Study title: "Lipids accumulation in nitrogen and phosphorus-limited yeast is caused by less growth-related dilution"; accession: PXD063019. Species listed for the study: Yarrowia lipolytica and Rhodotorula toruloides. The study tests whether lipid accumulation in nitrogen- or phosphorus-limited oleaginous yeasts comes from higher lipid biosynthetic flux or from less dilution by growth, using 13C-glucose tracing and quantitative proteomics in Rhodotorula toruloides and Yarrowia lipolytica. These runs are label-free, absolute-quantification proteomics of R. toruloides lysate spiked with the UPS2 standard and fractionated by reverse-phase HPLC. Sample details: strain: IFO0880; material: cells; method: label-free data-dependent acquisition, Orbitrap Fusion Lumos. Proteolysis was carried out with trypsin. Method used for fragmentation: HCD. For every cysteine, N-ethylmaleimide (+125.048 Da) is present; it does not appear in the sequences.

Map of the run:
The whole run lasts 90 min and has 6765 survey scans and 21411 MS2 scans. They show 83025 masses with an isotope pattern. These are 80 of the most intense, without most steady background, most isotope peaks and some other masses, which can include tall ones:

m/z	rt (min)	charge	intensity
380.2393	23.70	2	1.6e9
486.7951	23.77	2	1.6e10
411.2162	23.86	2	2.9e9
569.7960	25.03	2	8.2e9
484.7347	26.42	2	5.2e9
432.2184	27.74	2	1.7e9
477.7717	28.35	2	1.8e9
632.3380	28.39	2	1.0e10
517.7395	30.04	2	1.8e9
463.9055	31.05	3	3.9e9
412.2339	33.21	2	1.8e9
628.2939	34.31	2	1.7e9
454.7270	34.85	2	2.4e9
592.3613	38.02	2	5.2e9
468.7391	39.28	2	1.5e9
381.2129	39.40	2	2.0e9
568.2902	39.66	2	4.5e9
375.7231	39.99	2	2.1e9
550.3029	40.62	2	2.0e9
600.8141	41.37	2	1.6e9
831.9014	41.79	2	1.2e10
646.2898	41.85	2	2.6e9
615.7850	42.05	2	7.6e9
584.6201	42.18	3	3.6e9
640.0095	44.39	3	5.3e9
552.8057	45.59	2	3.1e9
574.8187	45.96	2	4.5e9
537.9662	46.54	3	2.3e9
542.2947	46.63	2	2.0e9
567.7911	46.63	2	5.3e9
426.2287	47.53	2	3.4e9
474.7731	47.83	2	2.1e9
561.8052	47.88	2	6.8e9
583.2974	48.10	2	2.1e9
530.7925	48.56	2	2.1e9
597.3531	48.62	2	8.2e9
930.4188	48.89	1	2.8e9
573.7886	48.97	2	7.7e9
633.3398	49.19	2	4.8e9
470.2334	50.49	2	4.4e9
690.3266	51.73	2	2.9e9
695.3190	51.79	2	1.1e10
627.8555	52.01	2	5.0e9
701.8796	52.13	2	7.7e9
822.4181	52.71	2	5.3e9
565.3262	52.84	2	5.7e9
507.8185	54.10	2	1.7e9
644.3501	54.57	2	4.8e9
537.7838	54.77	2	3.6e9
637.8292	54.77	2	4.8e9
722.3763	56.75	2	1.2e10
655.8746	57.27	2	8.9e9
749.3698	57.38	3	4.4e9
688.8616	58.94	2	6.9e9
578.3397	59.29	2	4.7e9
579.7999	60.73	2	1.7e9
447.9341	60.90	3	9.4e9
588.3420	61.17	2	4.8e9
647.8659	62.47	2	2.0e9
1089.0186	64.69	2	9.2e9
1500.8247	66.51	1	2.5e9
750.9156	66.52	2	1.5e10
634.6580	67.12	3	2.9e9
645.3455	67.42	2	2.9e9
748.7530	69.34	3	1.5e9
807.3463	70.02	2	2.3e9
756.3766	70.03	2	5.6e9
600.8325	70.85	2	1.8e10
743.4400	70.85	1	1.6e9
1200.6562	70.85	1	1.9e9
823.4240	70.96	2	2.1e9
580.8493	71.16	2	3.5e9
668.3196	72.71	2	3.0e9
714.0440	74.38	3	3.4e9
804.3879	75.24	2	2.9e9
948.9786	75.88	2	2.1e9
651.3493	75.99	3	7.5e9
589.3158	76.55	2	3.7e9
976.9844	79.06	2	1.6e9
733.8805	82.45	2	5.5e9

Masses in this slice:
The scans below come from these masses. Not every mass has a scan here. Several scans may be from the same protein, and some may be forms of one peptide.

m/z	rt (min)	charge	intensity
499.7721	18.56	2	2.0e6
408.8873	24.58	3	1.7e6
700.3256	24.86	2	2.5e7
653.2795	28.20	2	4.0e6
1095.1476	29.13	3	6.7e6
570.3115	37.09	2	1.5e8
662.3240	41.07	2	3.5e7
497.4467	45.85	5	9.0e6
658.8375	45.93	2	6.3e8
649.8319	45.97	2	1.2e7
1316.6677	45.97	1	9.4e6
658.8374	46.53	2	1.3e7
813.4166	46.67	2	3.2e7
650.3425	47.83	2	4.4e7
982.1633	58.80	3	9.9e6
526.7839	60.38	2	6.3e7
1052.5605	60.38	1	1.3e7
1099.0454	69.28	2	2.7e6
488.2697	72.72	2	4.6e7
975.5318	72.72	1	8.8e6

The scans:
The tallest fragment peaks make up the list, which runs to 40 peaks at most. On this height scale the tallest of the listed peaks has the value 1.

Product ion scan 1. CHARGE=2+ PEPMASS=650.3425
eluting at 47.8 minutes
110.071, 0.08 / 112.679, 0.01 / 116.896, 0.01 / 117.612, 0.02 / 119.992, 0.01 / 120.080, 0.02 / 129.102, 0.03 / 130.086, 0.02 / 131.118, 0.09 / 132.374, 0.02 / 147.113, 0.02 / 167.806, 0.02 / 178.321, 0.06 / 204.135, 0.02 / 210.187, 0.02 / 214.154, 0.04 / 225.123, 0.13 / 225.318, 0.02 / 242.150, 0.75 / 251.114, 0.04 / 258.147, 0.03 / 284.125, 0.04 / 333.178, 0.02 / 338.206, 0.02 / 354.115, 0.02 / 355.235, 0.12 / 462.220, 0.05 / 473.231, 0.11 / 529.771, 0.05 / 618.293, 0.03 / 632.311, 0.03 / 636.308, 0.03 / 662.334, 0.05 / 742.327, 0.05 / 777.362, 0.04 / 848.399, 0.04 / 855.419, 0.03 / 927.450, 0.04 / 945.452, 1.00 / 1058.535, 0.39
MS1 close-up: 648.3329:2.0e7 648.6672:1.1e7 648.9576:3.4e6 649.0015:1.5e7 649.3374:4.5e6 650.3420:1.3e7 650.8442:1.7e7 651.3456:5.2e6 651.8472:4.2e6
Labelled peaks: y9 = 945.452 | b2 = 242.150 | y10 = 1058.535 | b2-17 = 225.123 | b3 = 355.235 | y9(2+) = 473.231 | y6 = 662.334 | y4 = 462.220 | y10(2+) = 529.771 | y8 = 848.399 | y7 = 777.362 | int. PAD = 284.125 | y9-18 = 927.450 | a2 = 214.154 | y1-18 = 129.102 | y3 = 333.178 | y2 = 204.135 | b3-17 = 338.206 | y1 = 147.113 | y1-17 = 130.086
Putative peptide: LQLPADTVEEGK (prob. 0.99)
Protein: 20S-pre-rRNA D-site endonuclease NOB1 (AAT19DRAFT_13895, A0A2T0AA39)

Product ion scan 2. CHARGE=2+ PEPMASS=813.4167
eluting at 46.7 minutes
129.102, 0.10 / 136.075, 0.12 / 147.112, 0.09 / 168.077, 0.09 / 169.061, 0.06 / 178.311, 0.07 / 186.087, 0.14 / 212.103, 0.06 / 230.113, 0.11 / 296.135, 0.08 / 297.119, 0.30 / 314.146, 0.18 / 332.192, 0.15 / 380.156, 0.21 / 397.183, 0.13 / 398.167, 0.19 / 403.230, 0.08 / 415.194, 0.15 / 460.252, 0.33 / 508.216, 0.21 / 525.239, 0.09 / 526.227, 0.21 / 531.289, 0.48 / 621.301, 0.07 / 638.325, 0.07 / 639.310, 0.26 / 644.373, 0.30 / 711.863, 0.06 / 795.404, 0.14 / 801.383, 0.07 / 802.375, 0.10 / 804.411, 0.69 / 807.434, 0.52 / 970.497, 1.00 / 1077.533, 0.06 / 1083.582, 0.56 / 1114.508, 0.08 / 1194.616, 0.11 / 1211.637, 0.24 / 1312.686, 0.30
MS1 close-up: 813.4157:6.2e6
Labelled peaks: y9 = 970.497 | precursor-18(2+) = 804.411 | y10 = 1083.582 | y8 = 807.434 | y6 = 531.289 | y5 = 460.252 | y7 = 644.373 | y12 = 1312.686 | b3-17 = 297.119 | b6-17 = 639.310 | y11 = 1211.637 | b5-17 = 526.227 | b4-17 = 398.167 | b3 = 314.146 | y3 = 332.192 | b4 = 415.194 | b2 = 186.087 | b4-18 = 397.183 | Y immonium = 136.075 | y11-17 = 1194.616 | int. QT = 230.113 | y1-18 = 129.102 | b7-17 = 802.375 | y1 = 147.112 | b5-18 = 525.239 | b2-18 = 168.077 | b3-18 = 296.135 | y4 = 403.230 | b6-18 = 638.325 | b7-18 = 801.383 | b9-18 = 1077.533 | b2-17 = 169.061 | int. QT-18 = 212.103
Putative peptide: QGQTQIYYIAGAGQK (prob. 0.99)
Protein: BY PROTMAP: gi|472587260|gb|EMS24759.1| heat shock protein Hsp90 [Rhodosporidium toruloides NP11] gi|647401187|emb|CDR47262.1| RHTO0S14e01200g1_1 [Rhodosporidium toruloides] (FGENESH: predicted gene_2.550, A0A0K3CAF4)

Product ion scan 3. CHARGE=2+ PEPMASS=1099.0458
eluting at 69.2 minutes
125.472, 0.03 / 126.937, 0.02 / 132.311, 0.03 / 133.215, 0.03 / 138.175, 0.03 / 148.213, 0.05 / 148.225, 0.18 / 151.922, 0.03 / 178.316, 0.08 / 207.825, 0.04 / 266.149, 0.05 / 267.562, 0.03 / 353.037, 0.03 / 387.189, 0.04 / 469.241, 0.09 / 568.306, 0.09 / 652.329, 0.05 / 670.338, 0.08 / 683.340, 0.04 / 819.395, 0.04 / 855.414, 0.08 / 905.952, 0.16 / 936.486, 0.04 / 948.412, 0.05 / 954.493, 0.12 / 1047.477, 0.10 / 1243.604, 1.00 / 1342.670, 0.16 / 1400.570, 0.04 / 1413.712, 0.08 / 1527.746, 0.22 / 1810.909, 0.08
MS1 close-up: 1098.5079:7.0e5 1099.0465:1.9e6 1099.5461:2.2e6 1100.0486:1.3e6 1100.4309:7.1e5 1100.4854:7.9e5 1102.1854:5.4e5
Labelled peaks: y11 = 1243.604 | y14 = 1527.746 | y17(2+) = 905.952 | y12 = 1342.670 | b10 = 954.493 | y9 = 1047.477 | int. PSVNAV = 568.306 | int. PSVNA = 469.241 | b9 = 855.414 | y13 = 1413.712 | y17 = 1810.909 | b7 = 670.338 | y8 = 948.412 | b7-18 = 652.329 | b4 = 387.189 | b10-18 = 936.486
Putative peptide: ASLDPSVNAVPVVEAEDDEIK (prob. 0.90)
Protein: BY PROTMAP: gi|472587260|gb|EMS24759.1| heat shock protein Hsp90 [Rhodosporidium toruloides NP11] gi|647401187|emb|CDR47262.1| RHTO0S14e01200g1_1 [Rhodosporidium toruloides] (FGENESH: predicted gene_2.550, A0A0K3CAF4)

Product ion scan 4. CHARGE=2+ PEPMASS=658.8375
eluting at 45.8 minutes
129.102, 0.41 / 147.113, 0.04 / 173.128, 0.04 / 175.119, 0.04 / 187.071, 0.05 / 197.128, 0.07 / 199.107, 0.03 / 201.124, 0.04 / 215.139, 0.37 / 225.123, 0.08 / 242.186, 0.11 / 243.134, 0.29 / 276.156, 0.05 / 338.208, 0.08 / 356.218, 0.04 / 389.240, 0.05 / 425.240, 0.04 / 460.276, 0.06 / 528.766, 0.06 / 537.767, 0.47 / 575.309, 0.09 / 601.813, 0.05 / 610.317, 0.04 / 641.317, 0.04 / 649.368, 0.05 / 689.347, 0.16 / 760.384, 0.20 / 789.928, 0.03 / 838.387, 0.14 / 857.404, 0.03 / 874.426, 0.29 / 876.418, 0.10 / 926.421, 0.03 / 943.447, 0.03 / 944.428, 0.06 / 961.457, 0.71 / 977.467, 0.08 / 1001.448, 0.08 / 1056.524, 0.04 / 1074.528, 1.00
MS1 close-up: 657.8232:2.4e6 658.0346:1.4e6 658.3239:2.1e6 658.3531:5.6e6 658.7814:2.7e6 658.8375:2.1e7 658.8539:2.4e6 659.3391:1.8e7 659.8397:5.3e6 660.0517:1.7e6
Labelled peaks: y9 = 961.457 | y1-18 = 129.102 | a2 = 215.139 | y8 = 874.426 | b2 = 243.134 | y7 = 760.384 | y6 = 689.347 | y5 = 575.309 | b3-18 = 338.208 | b2-18 = 225.123 | y4 = 460.276 | y10-18(2+) = 528.766 | y9-17 = 944.428 | y3 = 389.240 | y2 = 276.156 | int. DA = 187.071 | y1 = 147.113 | b3 = 356.218 | int. LS-28 = 173.128 | b4-18 = 425.240 | int. LS = 201.124 | y10-18 = 1056.524 | b6-18 = 610.317 | b8 = 857.404 | y9-18 = 943.447
Putative peptide: ELLSNANDALEK (prob. 0.99)
Protein: BY PROTMAP: gi|472587260|gb|EMS24759.1| heat shock protein Hsp90 [Rhodosporidium toruloides NP11] gi|647401187|emb|CDR47262.1| RHTO0S14e01200g1_1 [Rhodosporidium toruloides] (FGENESH: predicted gene_2.550, A0A0K3CAF4)

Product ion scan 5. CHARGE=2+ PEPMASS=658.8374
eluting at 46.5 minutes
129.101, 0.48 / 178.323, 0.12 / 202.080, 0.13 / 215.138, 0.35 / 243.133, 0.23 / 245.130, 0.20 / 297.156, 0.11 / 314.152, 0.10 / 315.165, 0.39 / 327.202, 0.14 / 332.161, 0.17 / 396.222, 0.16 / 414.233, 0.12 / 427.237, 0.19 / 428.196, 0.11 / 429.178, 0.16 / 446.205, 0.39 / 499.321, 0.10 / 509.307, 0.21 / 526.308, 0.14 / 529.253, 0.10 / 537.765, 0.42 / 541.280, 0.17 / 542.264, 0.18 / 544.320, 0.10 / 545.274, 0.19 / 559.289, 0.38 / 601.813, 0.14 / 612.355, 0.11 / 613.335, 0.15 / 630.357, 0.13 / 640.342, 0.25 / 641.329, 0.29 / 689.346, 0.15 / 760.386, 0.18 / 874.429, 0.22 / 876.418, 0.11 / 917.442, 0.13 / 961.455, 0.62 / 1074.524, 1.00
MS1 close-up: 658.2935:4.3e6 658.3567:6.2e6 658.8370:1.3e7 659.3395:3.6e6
Same precursor as scan 4. The peaks in common include that scan's b2, y6, y7, y8 and y9.
Labelled peaks: y10 = 1074.524 | y9 = 961.455 | y1-18 = 129.101 | y10(2+) = 537.765 | int. LSN = 315.165 | a2 = 215.138 | b2 = 243.133 | y8 = 874.429 | y7 = 760.386 | y6 = 689.346 | int. LSN-18 = 297.156 | y10-17(2+) = 529.253
Putative peptide: ELLSNANDALEK (prob. 0.90)
Protein: BY PROTMAP: gi|472587260|gb|EMS24759.1| heat shock protein Hsp90 [Rhodosporidium toruloides NP11] gi|647401187|emb|CDR47262.1| RHTO0S14e01200g1_1 [Rhodosporidium toruloides] (FGENESH: predicted gene_2.550, A0A0K3CAF4)

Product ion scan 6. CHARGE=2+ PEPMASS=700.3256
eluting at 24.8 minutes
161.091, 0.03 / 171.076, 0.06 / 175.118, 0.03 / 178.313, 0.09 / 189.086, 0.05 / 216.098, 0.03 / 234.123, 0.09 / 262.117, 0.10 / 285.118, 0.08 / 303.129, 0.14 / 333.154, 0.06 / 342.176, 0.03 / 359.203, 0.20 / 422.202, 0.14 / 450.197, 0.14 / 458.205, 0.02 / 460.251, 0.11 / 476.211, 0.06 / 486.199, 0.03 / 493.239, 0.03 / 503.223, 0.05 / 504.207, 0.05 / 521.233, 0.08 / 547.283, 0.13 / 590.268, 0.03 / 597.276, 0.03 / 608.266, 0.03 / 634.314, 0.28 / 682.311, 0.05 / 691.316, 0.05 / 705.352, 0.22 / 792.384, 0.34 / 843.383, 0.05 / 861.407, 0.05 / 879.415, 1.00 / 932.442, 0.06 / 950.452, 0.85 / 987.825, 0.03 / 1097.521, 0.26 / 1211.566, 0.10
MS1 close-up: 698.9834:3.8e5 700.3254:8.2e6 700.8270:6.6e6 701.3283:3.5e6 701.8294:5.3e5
Labelled peaks: y9 = 879.415 | y10 = 950.452 | y8 = 792.384 | y6 = 634.314 | y11 = 1097.521 | y7 = 705.352 | y3 = 359.203 | b4 = 450.197 | a4 = 422.202 | b3 = 303.129 | y5 = 547.283 | y4 = 460.251 | y12 = 1211.566 | int. NF = 262.117 | int. NF-28 = 234.123 | b3-18 = 285.118 | b5 = 521.233 | int. NFA = 333.154 | y10-18 = 932.442 | b2-18 = 171.076 | b5-17 = 504.207 | b2 = 189.086 | y9-18 = 861.407 | b5-18 = 503.223 | precursor-18(2+) = 691.316 | y12-18(2+) = 597.276 | y1 = 175.118 | a5 = 493.239 | b6 = 608.266 | a2 = 161.091 | y3-17 = 342.176 | int. TN = 216.098
Putative peptide: STNFASSASSTPSR (prob. 0.99)
Protein: Arf-GAP domain-containing protein (AAT19DRAFT_12523, A0A2T0AGI7)

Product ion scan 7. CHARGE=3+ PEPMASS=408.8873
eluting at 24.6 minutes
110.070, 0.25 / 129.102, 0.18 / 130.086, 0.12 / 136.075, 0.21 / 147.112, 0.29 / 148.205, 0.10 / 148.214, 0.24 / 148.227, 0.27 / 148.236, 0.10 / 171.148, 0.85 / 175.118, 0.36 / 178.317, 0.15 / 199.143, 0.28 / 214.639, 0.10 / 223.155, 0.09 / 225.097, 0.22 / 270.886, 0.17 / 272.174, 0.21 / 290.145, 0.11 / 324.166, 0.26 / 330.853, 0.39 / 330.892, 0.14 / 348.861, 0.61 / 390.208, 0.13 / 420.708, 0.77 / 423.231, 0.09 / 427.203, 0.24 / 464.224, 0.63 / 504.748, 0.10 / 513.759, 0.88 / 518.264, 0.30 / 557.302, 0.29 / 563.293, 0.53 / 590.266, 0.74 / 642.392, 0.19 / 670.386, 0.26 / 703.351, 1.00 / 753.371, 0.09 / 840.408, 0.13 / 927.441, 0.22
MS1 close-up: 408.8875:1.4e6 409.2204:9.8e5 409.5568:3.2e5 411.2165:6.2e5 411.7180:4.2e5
Labelled peaks: y5 = 703.351 | y8(2+) = 513.759 | a2 = 171.148 | y6(2+) = 420.708 | y4 = 590.266 | y7(2+) = 464.224 | y9(2+) = 563.293 | y1 = 175.118 | b2 = 199.143 | int. VSH = 324.166 | H immonium = 110.070 | y3 = 427.203 | int. SH = 225.097 | y7 = 927.441 | Y immonium = 136.075 | y6 = 840.408 | y2 = 290.145 | y8-18(2+) = 504.748 | int. VVSH = 423.231
Putative peptide: VVVSHLYHDR (prob. 0.99)
Protein: BY PROTMAP: gi|472587260|gb|EMS24759.1| heat shock protein Hsp90 [Rhodosporidium toruloides NP11] gi|647401187|emb|CDR47262.1| RHTO0S14e01200g1_1 [Rhodosporidium toruloides] (FGENESH: predicted gene_2.550, A0A0K3CAF4)

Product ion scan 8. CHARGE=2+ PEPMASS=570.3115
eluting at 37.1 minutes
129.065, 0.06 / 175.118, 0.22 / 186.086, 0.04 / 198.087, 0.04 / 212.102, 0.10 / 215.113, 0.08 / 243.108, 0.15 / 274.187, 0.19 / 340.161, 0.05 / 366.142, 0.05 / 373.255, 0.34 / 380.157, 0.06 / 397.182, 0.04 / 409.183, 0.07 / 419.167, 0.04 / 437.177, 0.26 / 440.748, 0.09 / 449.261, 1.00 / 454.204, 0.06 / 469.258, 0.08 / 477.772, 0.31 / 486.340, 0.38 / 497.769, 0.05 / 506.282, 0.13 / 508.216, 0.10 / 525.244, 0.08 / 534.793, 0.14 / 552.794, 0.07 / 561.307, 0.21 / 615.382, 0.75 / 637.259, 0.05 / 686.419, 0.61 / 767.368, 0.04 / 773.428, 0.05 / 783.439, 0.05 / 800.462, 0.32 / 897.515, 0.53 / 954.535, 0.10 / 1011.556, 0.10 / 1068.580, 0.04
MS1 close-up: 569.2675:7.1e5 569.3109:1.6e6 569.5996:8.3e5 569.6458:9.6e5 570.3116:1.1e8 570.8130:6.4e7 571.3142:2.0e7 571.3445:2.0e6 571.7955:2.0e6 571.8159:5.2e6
Labelled peaks: y8(2+) = 449.261 | y5 = 615.382 | y6 = 686.419 | y8 = 897.515 | y4 = 486.340 | y3 = 373.255 | y7 = 800.462 | y9(2+) = 477.772 | b6-17 = 437.177 | y1 = 175.118 | precursor-18(2+) = 561.307 | y2 = 274.187 | b4 = 243.108 | y11(2+) = 534.793 | y10(2+) = 506.282 | int. PN = 212.102 | b7-17 = 508.216 | y9 = 954.535 | y10 = 1011.556 | y8-17(2+) = 440.748 | y9-17(2+) = 469.258 | a4 = 215.113 | b7 = 525.244 | b2 = 129.065 | b6 = 454.204 | y7-17 = 783.439 | y10-17(2+) = 497.769 | b8-17 = 637.259 | b5 = 340.161 | y11 = 1068.580 | b3 = 186.086 | b9 = 767.368
Putative peptide: AGGGPNAEIVVR (prob. 0.99)
Protein: 20S-pre-rRNA D-site endonuclease NOB1 (AAT19DRAFT_13895, A0A2T0AA39)

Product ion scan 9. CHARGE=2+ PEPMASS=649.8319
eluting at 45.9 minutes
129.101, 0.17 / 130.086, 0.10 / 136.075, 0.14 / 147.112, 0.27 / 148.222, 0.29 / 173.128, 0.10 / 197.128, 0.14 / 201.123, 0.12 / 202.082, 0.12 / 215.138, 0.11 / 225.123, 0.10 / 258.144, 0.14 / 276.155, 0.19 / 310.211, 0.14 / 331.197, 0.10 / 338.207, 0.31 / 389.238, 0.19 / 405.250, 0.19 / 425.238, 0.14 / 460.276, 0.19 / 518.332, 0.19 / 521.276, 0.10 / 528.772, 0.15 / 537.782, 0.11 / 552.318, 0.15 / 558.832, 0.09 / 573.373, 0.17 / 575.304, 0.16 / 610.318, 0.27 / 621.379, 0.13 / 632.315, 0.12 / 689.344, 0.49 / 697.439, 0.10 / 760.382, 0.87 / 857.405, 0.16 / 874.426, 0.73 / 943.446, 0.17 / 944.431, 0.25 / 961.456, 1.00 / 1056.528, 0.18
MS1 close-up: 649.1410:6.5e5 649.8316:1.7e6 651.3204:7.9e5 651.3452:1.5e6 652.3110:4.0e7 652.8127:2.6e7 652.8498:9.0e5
Against scan 5, this peptide measures about 18.01 Da lighter. Shared peaks include that scan's y6, y7, y8 and y9. Moved by the same mass: scan 5's b2 to 225.123.
Labelled peaks: y9 = 961.456 | y7 = 760.382 | y8 = 874.426 | y6 = 689.344 | b3 = 338.207 | b6 = 610.318 | y1 = 147.112 | y9-17 = 944.431 | y3 = 389.238 | y2 = 276.155 | y4 = 460.276 | y10-18 = 1056.528 | y9-18 = 943.446 | y1-18 = 129.101 | y8-17 = 857.405 | y5 = 575.304 | y10-18(2+) = 528.772 | y2-18 = 258.144 | a3 = 310.211 | a2 = 197.128 | b4 = 425.238 | int. SN = 202.082 | int. LS = 201.123 | b2 = 225.123 | y1-17 = 130.086 | int. LS-28 = 173.128 | b5-18 = 521.276
Putative peptide: [Glu->pyro-Glu]-ELLSNANDALEK (prob. 0.75)
Protein: BY PROTMAP: gi|472587260|gb|EMS24759.1| heat shock protein Hsp90 [Rhodosporidium toruloides NP11] gi|647401187|emb|CDR47262.1| RHTO0S14e01200g1_1 [Rhodosporidium toruloides] (FGENESH: predicted gene_2.550, A0A0K3CAF4), if the peptide is right

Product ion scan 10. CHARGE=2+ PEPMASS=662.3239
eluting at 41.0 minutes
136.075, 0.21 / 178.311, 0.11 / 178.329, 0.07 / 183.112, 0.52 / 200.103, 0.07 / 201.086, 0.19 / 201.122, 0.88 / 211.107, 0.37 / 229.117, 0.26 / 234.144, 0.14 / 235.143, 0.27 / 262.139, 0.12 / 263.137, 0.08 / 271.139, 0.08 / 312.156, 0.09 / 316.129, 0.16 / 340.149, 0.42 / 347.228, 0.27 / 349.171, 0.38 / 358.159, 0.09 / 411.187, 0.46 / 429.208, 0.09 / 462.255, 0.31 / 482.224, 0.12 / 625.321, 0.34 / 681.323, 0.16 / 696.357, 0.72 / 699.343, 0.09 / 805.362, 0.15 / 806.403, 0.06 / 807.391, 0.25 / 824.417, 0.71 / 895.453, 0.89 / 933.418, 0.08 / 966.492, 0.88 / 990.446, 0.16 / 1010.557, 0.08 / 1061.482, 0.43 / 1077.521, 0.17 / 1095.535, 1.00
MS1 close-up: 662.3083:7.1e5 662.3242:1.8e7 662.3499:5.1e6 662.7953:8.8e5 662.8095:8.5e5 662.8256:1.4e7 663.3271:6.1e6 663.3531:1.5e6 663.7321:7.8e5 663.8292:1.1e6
Labelled peaks: y10 = 1095.535 | y8 = 895.453 | a2 = 201.122 | y9 = 966.492 | y6 = 696.357 | y7 = 824.417 | b4-18 = 411.187 | b3-18 = 340.149 | y3 = 349.171 | b2-18 = 211.107 | y5 = 625.321 | y4 = 462.255 | b2 = 229.117 | y7-17 = 807.391 | Y immonium = 136.075 | int. EA = 201.086 | y10-18 = 1077.521 | b7-18 = 681.323 | y2 = 262.139 | b5-18 = 482.224 | b3 = 358.159 | b7 = 699.343 | int. AAQ = 271.139 | int. AQ = 200.103 | y7-18 = 806.403
Putative peptide: EVEAAQAYLSDK (prob. 0.99)
Protein: Uncharacterized protein (FGENESH: predicted gene_5.338, A0A0K3CED9)

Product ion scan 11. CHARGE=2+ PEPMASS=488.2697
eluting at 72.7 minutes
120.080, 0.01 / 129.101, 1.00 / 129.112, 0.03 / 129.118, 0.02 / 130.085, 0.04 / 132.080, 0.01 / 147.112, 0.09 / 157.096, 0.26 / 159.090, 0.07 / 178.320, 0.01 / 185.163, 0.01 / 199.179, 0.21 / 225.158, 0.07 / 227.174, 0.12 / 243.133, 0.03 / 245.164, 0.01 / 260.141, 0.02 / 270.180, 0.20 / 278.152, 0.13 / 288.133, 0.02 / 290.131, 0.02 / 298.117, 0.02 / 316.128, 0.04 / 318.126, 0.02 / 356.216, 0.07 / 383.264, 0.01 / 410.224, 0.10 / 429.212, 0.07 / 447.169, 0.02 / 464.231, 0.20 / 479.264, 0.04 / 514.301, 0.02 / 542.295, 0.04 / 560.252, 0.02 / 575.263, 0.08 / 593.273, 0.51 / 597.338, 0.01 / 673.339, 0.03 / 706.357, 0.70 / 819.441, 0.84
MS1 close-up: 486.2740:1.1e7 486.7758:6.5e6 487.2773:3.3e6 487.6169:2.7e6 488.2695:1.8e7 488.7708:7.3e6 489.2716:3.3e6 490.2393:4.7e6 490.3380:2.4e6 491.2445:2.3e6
Labelled peaks: a2 = 129.101 | y6 = 819.441 | y5 = 706.357 | y4 = 593.273 | b2 = 157.096 | int. LL-28 = 199.179 | y3 = 464.231 | b3 = 270.180 | y2 = 278.152 | int. LL = 227.174 | y6(2+) = 410.224 | y1 = 147.112 | y4-18 = 575.263 | W immonium = 159.090 | int. LEW = 429.212 | int. LLE = 356.216 | int. EW = 316.128 | y1-17 = 130.085 | int. LLEW = 542.295 | precursor-18(2+) = 479.264 | int. LE = 243.133 | int. LEWM = 560.252 | y4-18(2+) = 288.133 | int. EW-18 = 298.117 | int. WM = 318.126 | int. WM-28 = 290.131 | y2-18 = 260.141 | int. EWM = 447.169 | b4 = 383.264
Putative peptide: GVLLEWMK (prob. 0.99)
Protein: Arf-GAP domain-containing protein (AAT19DRAFT_12523, A0A2T0AGI7)

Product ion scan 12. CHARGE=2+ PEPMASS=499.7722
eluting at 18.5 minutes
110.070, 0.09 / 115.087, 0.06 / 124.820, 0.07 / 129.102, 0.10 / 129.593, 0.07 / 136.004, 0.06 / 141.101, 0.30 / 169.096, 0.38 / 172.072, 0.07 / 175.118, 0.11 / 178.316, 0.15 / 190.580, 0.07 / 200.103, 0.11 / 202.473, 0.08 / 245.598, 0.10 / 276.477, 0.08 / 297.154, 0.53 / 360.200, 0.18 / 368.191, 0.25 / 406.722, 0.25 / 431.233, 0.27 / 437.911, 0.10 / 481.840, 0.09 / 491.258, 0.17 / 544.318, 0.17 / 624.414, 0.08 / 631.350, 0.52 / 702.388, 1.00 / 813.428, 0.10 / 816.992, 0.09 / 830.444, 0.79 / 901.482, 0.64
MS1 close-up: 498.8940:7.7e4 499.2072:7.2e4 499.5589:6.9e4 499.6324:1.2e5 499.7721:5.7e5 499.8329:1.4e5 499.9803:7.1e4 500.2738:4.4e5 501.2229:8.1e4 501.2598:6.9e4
Labelled peaks: y7 = 702.388 | y8 = 830.444 | y9 = 901.482 | b3 = 297.154 | y6 = 631.350 | b2 = 169.096 | a2 = 141.101 | y4 = 431.233 | y8-18(2+) = 406.722 | b4 = 368.191 | y3 = 360.200 | precursor-17(2+) = 491.258 | y5 = 544.318 | int. AQ = 200.103 | y1 = 175.118
Putative peptide: PAQASLAGQR (prob. 0.99)
Protein: 20S-pre-rRNA D-site endonuclease NOB1 (AAT19DRAFT_13895, A0A2T0AA39)

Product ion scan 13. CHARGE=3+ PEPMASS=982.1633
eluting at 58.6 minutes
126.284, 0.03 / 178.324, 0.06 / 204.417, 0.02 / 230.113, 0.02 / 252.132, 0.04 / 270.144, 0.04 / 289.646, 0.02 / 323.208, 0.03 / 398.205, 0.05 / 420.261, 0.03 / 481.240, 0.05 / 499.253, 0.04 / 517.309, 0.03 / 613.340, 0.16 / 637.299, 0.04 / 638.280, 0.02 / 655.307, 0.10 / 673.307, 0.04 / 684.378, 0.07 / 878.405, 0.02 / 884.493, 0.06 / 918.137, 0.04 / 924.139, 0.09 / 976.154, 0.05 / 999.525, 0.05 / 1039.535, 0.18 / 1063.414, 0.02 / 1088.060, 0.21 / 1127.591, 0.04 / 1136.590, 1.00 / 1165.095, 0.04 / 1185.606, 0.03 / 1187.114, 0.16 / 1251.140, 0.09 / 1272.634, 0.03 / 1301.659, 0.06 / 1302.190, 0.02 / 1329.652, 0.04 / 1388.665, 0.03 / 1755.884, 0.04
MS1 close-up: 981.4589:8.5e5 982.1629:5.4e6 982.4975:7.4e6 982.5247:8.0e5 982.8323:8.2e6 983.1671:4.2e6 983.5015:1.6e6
Labelled peaks: y22(2+) = 1136.590 | y21(2+) = 1088.060 | y20(2+) = 1039.535 | y23(2+) = 1187.114 | y6 = 613.340 | b7-18 = 655.307 | y27(3+) = 924.139 | y24(2+) = 1251.140 | y7 = 684.378 | y25(2+) = 1301.659 | y9 = 884.493 | y10 = 999.525 | precursor-18(3+) = 976.154 | int. PATQ = 398.205 | b7 = 673.307 | int. PATQT = 499.253 | y13 = 1329.652 | y22-18(2+) = 1127.591 | int. PAT = 270.144 | int. PAT-18 = 252.132 | int. PPK = 323.208 | int. PPPK = 420.261 | int. PPPPK = 517.309 | y12 = 1272.634 | y11 = 1185.606 | int. TQ = 230.113
Putative peptide: SSPATQTPPPPKPEVTGSWDSLAPQAAAR (prob. 0.99)
Protein: Arf-GAP domain-containing protein (AAT19DRAFT_12523, A0A2T0AGI7)

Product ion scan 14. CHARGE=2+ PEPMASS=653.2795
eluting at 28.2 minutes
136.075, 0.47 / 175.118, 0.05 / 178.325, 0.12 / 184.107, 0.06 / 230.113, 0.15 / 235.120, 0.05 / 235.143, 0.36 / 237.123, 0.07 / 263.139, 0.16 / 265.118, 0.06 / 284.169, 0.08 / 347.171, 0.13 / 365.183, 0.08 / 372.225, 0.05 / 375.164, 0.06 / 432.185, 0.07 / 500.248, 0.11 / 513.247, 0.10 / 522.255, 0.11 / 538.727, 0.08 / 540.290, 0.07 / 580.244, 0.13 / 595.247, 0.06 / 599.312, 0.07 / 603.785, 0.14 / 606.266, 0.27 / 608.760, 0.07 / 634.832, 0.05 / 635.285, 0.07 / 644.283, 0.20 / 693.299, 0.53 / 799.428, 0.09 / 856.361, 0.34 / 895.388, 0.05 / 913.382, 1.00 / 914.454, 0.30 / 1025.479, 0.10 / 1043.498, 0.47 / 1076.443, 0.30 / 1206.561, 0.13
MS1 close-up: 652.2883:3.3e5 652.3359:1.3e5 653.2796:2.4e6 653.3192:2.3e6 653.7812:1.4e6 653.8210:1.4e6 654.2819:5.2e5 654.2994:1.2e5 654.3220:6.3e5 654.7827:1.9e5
Labelled peaks: y8 = 913.382 | y6 = 693.299 | Y immonium = 136.075 | y7 = 856.361 | y9 = 1076.443 | y5 = 606.266 | b3 = 230.113 | y10-18(2+) = 580.244 | y9(2+) = 538.727 | int. TY-28 = 237.123 | b5-18 = 432.185 | y11-18(2+) = 608.760 | b6-18 = 595.247 | b4-18 = 375.164 | int. TY = 265.118 | y1 = 175.118
Putative peptide: AGTYGYSGNMER (prob. 0.99)
Protein: BY PROTMAP: gi|472587260|gb|EMS24759.1| heat shock protein Hsp90 [Rhodosporidium toruloides NP11] gi|647401187|emb|CDR47262.1| RHTO0S14e01200g1_1 [Rhodosporidium toruloides] (FGENESH: predicted gene_2.550, A0A0K3CAF4)

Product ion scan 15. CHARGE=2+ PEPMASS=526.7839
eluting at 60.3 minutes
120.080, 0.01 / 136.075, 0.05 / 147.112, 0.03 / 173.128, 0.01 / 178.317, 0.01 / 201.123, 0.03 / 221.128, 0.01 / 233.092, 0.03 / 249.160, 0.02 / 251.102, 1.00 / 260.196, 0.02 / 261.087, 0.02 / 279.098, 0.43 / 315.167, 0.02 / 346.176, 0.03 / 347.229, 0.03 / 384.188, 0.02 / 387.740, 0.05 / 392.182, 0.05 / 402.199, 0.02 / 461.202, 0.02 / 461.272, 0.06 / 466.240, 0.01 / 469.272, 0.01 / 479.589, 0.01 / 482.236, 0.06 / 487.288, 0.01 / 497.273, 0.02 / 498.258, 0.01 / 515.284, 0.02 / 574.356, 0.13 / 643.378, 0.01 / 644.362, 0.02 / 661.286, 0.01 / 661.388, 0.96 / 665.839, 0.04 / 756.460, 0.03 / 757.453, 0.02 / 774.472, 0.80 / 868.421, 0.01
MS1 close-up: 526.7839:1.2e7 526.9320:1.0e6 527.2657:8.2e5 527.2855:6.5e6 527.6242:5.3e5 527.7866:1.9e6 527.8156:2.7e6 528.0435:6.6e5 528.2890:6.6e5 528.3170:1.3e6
Labelled peaks: a2 = 251.102 | y6 = 661.388 | y7 = 774.472 | b2 = 279.098 | y5 = 574.356 | y4 = 461.272 | Y immonium = 136.075 | y7(2+) = 387.740 | b3 = 392.182 | y3 = 347.229 | y7-18 = 756.460 | y1 = 147.112 | int. IS = 201.123 | y6-17 = 644.362 | b4-18 = 461.202 | b2-18 = 261.087 | int. SLN = 315.167 | int. SLNS = 402.199 | y7-17 = 757.453 | y2 = 260.196 | y6-18 = 643.378 | int. IS-28 = 173.128 | y8(2+) = 469.272
Putative peptide: DYISLNSLK (prob. 0.99)
Protein: BY PROTMAP: gi|472587260|gb|EMS24759.1| heat shock protein Hsp90 [Rhodosporidium toruloides NP11] gi|647401187|emb|CDR47262.1| RHTO0S14e01200g1_1 [Rhodosporidium toruloides] (FGENESH: predicted gene_2.550, A0A0K3CAF4)

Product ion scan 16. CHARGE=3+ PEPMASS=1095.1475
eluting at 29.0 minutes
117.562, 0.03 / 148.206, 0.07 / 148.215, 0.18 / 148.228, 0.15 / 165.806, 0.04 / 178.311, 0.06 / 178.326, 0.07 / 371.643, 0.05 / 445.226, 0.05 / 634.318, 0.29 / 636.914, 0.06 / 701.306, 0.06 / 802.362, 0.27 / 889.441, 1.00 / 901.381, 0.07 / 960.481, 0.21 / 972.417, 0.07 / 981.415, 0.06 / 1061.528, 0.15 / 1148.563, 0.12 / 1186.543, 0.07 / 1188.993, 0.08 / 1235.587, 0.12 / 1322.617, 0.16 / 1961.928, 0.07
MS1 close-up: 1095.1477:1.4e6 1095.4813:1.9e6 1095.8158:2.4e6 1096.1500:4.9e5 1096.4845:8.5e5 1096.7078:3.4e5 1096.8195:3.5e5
Labelled peaks: y9 = 889.441 | y6 = 634.318 | b7 = 802.362 | y10 = 960.481 | y14 = 1322.617 | y11 = 1061.528 | y12 = 1148.563 | y13 = 1235.587 | b25-18(2+) = 1188.993 | b18-18(2+) = 901.381 | b11 = 1186.543 | b20-18(2+) = 972.417 | b20(2+) = 981.415 | b6 = 701.306 | y9(2+) = 445.226
Putative peptide: KEDEQATPASESSADDASAASSSTAPSAPSTSSR (prob. 0.90)
Protein: 20S-pre-rRNA D-site endonuclease NOB1 (AAT19DRAFT_13895, A0A2T0AA39)

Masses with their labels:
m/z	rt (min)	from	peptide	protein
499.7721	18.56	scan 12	PAQASLAGQR	20S-pre-rRNA D-site endonuclease NOB1 (A0A2T0AA39)
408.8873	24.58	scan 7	VVVSHLYHDR	BY PROTMAP: gi|472587260|gb|EMS24759.1| heat shock protein Hsp90 [Rhodosporidium toruloides NP11] gi|647401187|emb|CDR47262.1| RHTO0S14e01200g1_1 [Rhodosporidium toruloides] (A0A0K3CAF4)
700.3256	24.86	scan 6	STNFASSASSTPSR	Arf-GAP domain-containing protein (A0A2T0AGI7)
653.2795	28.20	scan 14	AGTYGYSGNMER	BY PROTMAP: gi|472587260|gb|EMS24759.1| heat shock protein Hsp90 [Rhodosporidium toruloides NP11] gi|647401187|emb|CDR47262.1| RHTO0S14e01200g1_1 [Rhodosporidium toruloides] (A0A0K3CAF4)
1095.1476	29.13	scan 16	KEDEQATPASESSADDASAASSSTAPSAPSTSSR	20S-pre-rRNA D-site endonuclease NOB1 (A0A2T0AA39)
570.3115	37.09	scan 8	AGGGPNAEIVVR	20S-pre-rRNA D-site endonuclease NOB1 (A0A2T0AA39)
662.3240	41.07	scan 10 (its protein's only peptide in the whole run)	EVEAAQAYLSDK	Uncharacterized protein (A0A0K3CED9) (rests on one peptide)
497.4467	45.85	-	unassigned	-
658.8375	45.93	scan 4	ELLSNANDALEK	BY PROTMAP: gi|472587260|gb|EMS24759.1| heat shock protein Hsp90 [Rhodosporidium toruloides NP11] gi|647401187|emb|CDR47262.1| RHTO0S14e01200g1_1 [Rhodosporidium toruloides] (A0A0K3CAF4)
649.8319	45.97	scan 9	[Glu->pyro-Glu]-ELLSNANDALEK (uncertain)	BY PROTMAP: gi|472587260|gb|EMS24759.1| heat shock protein Hsp90 [Rhodosporidium toruloides NP11] gi|647401187|emb|CDR47262.1| RHTO0S14e01200g1_1 [Rhodosporidium toruloides] (A0A0K3CAF4), if the peptide is right
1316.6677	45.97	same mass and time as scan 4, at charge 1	ELLSNANDALEK	BY PROTMAP: gi|472587260|gb|EMS24759.1| heat shock protein Hsp90 [Rhodosporidium toruloides NP11] gi|647401187|emb|CDR47262.1| RHTO0S14e01200g1_1 [Rhodosporidium toruloides] (A0A0K3CAF4)
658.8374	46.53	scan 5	ELLSNANDALEK	BY PROTMAP: gi|472587260|gb|EMS24759.1| heat shock protein Hsp90 [Rhodosporidium toruloides NP11] gi|647401187|emb|CDR47262.1| RHTO0S14e01200g1_1 [Rhodosporidium toruloides] (A0A0K3CAF4)
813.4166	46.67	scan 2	QGQTQIYYIAGAGQK	BY PROTMAP: gi|472587260|gb|EMS24759.1| heat shock protein Hsp90 [Rhodosporidium toruloides NP11] gi|647401187|emb|CDR47262.1| RHTO0S14e01200g1_1 [Rhodosporidium toruloides] (A0A0K3CAF4)
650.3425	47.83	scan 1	LQLPADTVEEGK	20S-pre-rRNA D-site endonuclease NOB1 (A0A2T0AA39)
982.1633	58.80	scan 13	SSPATQTPPPPKPEVTGSWDSLAPQAAAR	Arf-GAP domain-containing protein (A0A2T0AGI7)
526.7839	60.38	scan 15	DYISLNSLK	BY PROTMAP: gi|472587260|gb|EMS24759.1| heat shock protein Hsp90 [Rhodosporidium toruloides NP11] gi|647401187|emb|CDR47262.1| RHTO0S14e01200g1_1 [Rhodosporidium toruloides] (A0A0K3CAF4)
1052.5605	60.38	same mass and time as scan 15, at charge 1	DYISLNSLK	BY PROTMAP: gi|472587260|gb|EMS24759.1| heat shock protein Hsp90 [Rhodosporidium toruloides NP11] gi|647401187|emb|CDR47262.1| RHTO0S14e01200g1_1 [Rhodosporidium toruloides] (A0A0K3CAF4)
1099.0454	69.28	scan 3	ASLDPSVNAVPVVEAEDDEIK	BY PROTMAP: gi|472587260|gb|EMS24759.1| heat shock protein Hsp90 [Rhodosporidium toruloides NP11] gi|647401187|emb|CDR47262.1| RHTO0S14e01200g1_1 [Rhodosporidium toruloides] (A0A0K3CAF4)
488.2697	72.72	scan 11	GVLLEWMK	Arf-GAP domain-containing protein (A0A2T0AGI7)
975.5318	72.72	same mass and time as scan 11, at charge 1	GVLLEWMK	Arf-GAP domain-containing protein (A0A2T0AGI7)

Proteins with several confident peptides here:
- Scans 1, 8, 12 and 16: 4 peptides of 20S-pre-rRNA D-site endonuclease NOB1 (AAT19DRAFT_13895, A0A2T0AA39). These scans cover residues 5-14, 65-76, 184-217 and 401-412 of its 505 residues.
- Scans 2, 3, 4, 5, 7, 14 and 15: 6 peptides of BY PROTMAP: gi|472587260|gb|EMS24759.1| heat shock protein Hsp90 [Rhodosporidium toruloides NP11] gi|647401187|emb|CDR47262.1| RHTO0S14e01200g1_1 [Rhodosporidium toruloides] (FGENESH: predicted gene_2.550, A0A0K3CAF4). These scans cover residues 59-68, 74-85, 255-275, 357-365, 490-504 and 608-619 of its 810 residues. Scan 9 may belong here too.
- Scans 6, 11 and 13: 3 peptides of Arf-GAP domain-containing protein (AAT19DRAFT_12523, A0A2T0AGI7). These scans cover residues 9-16, 147-160 and 403-431 of its 457 residues.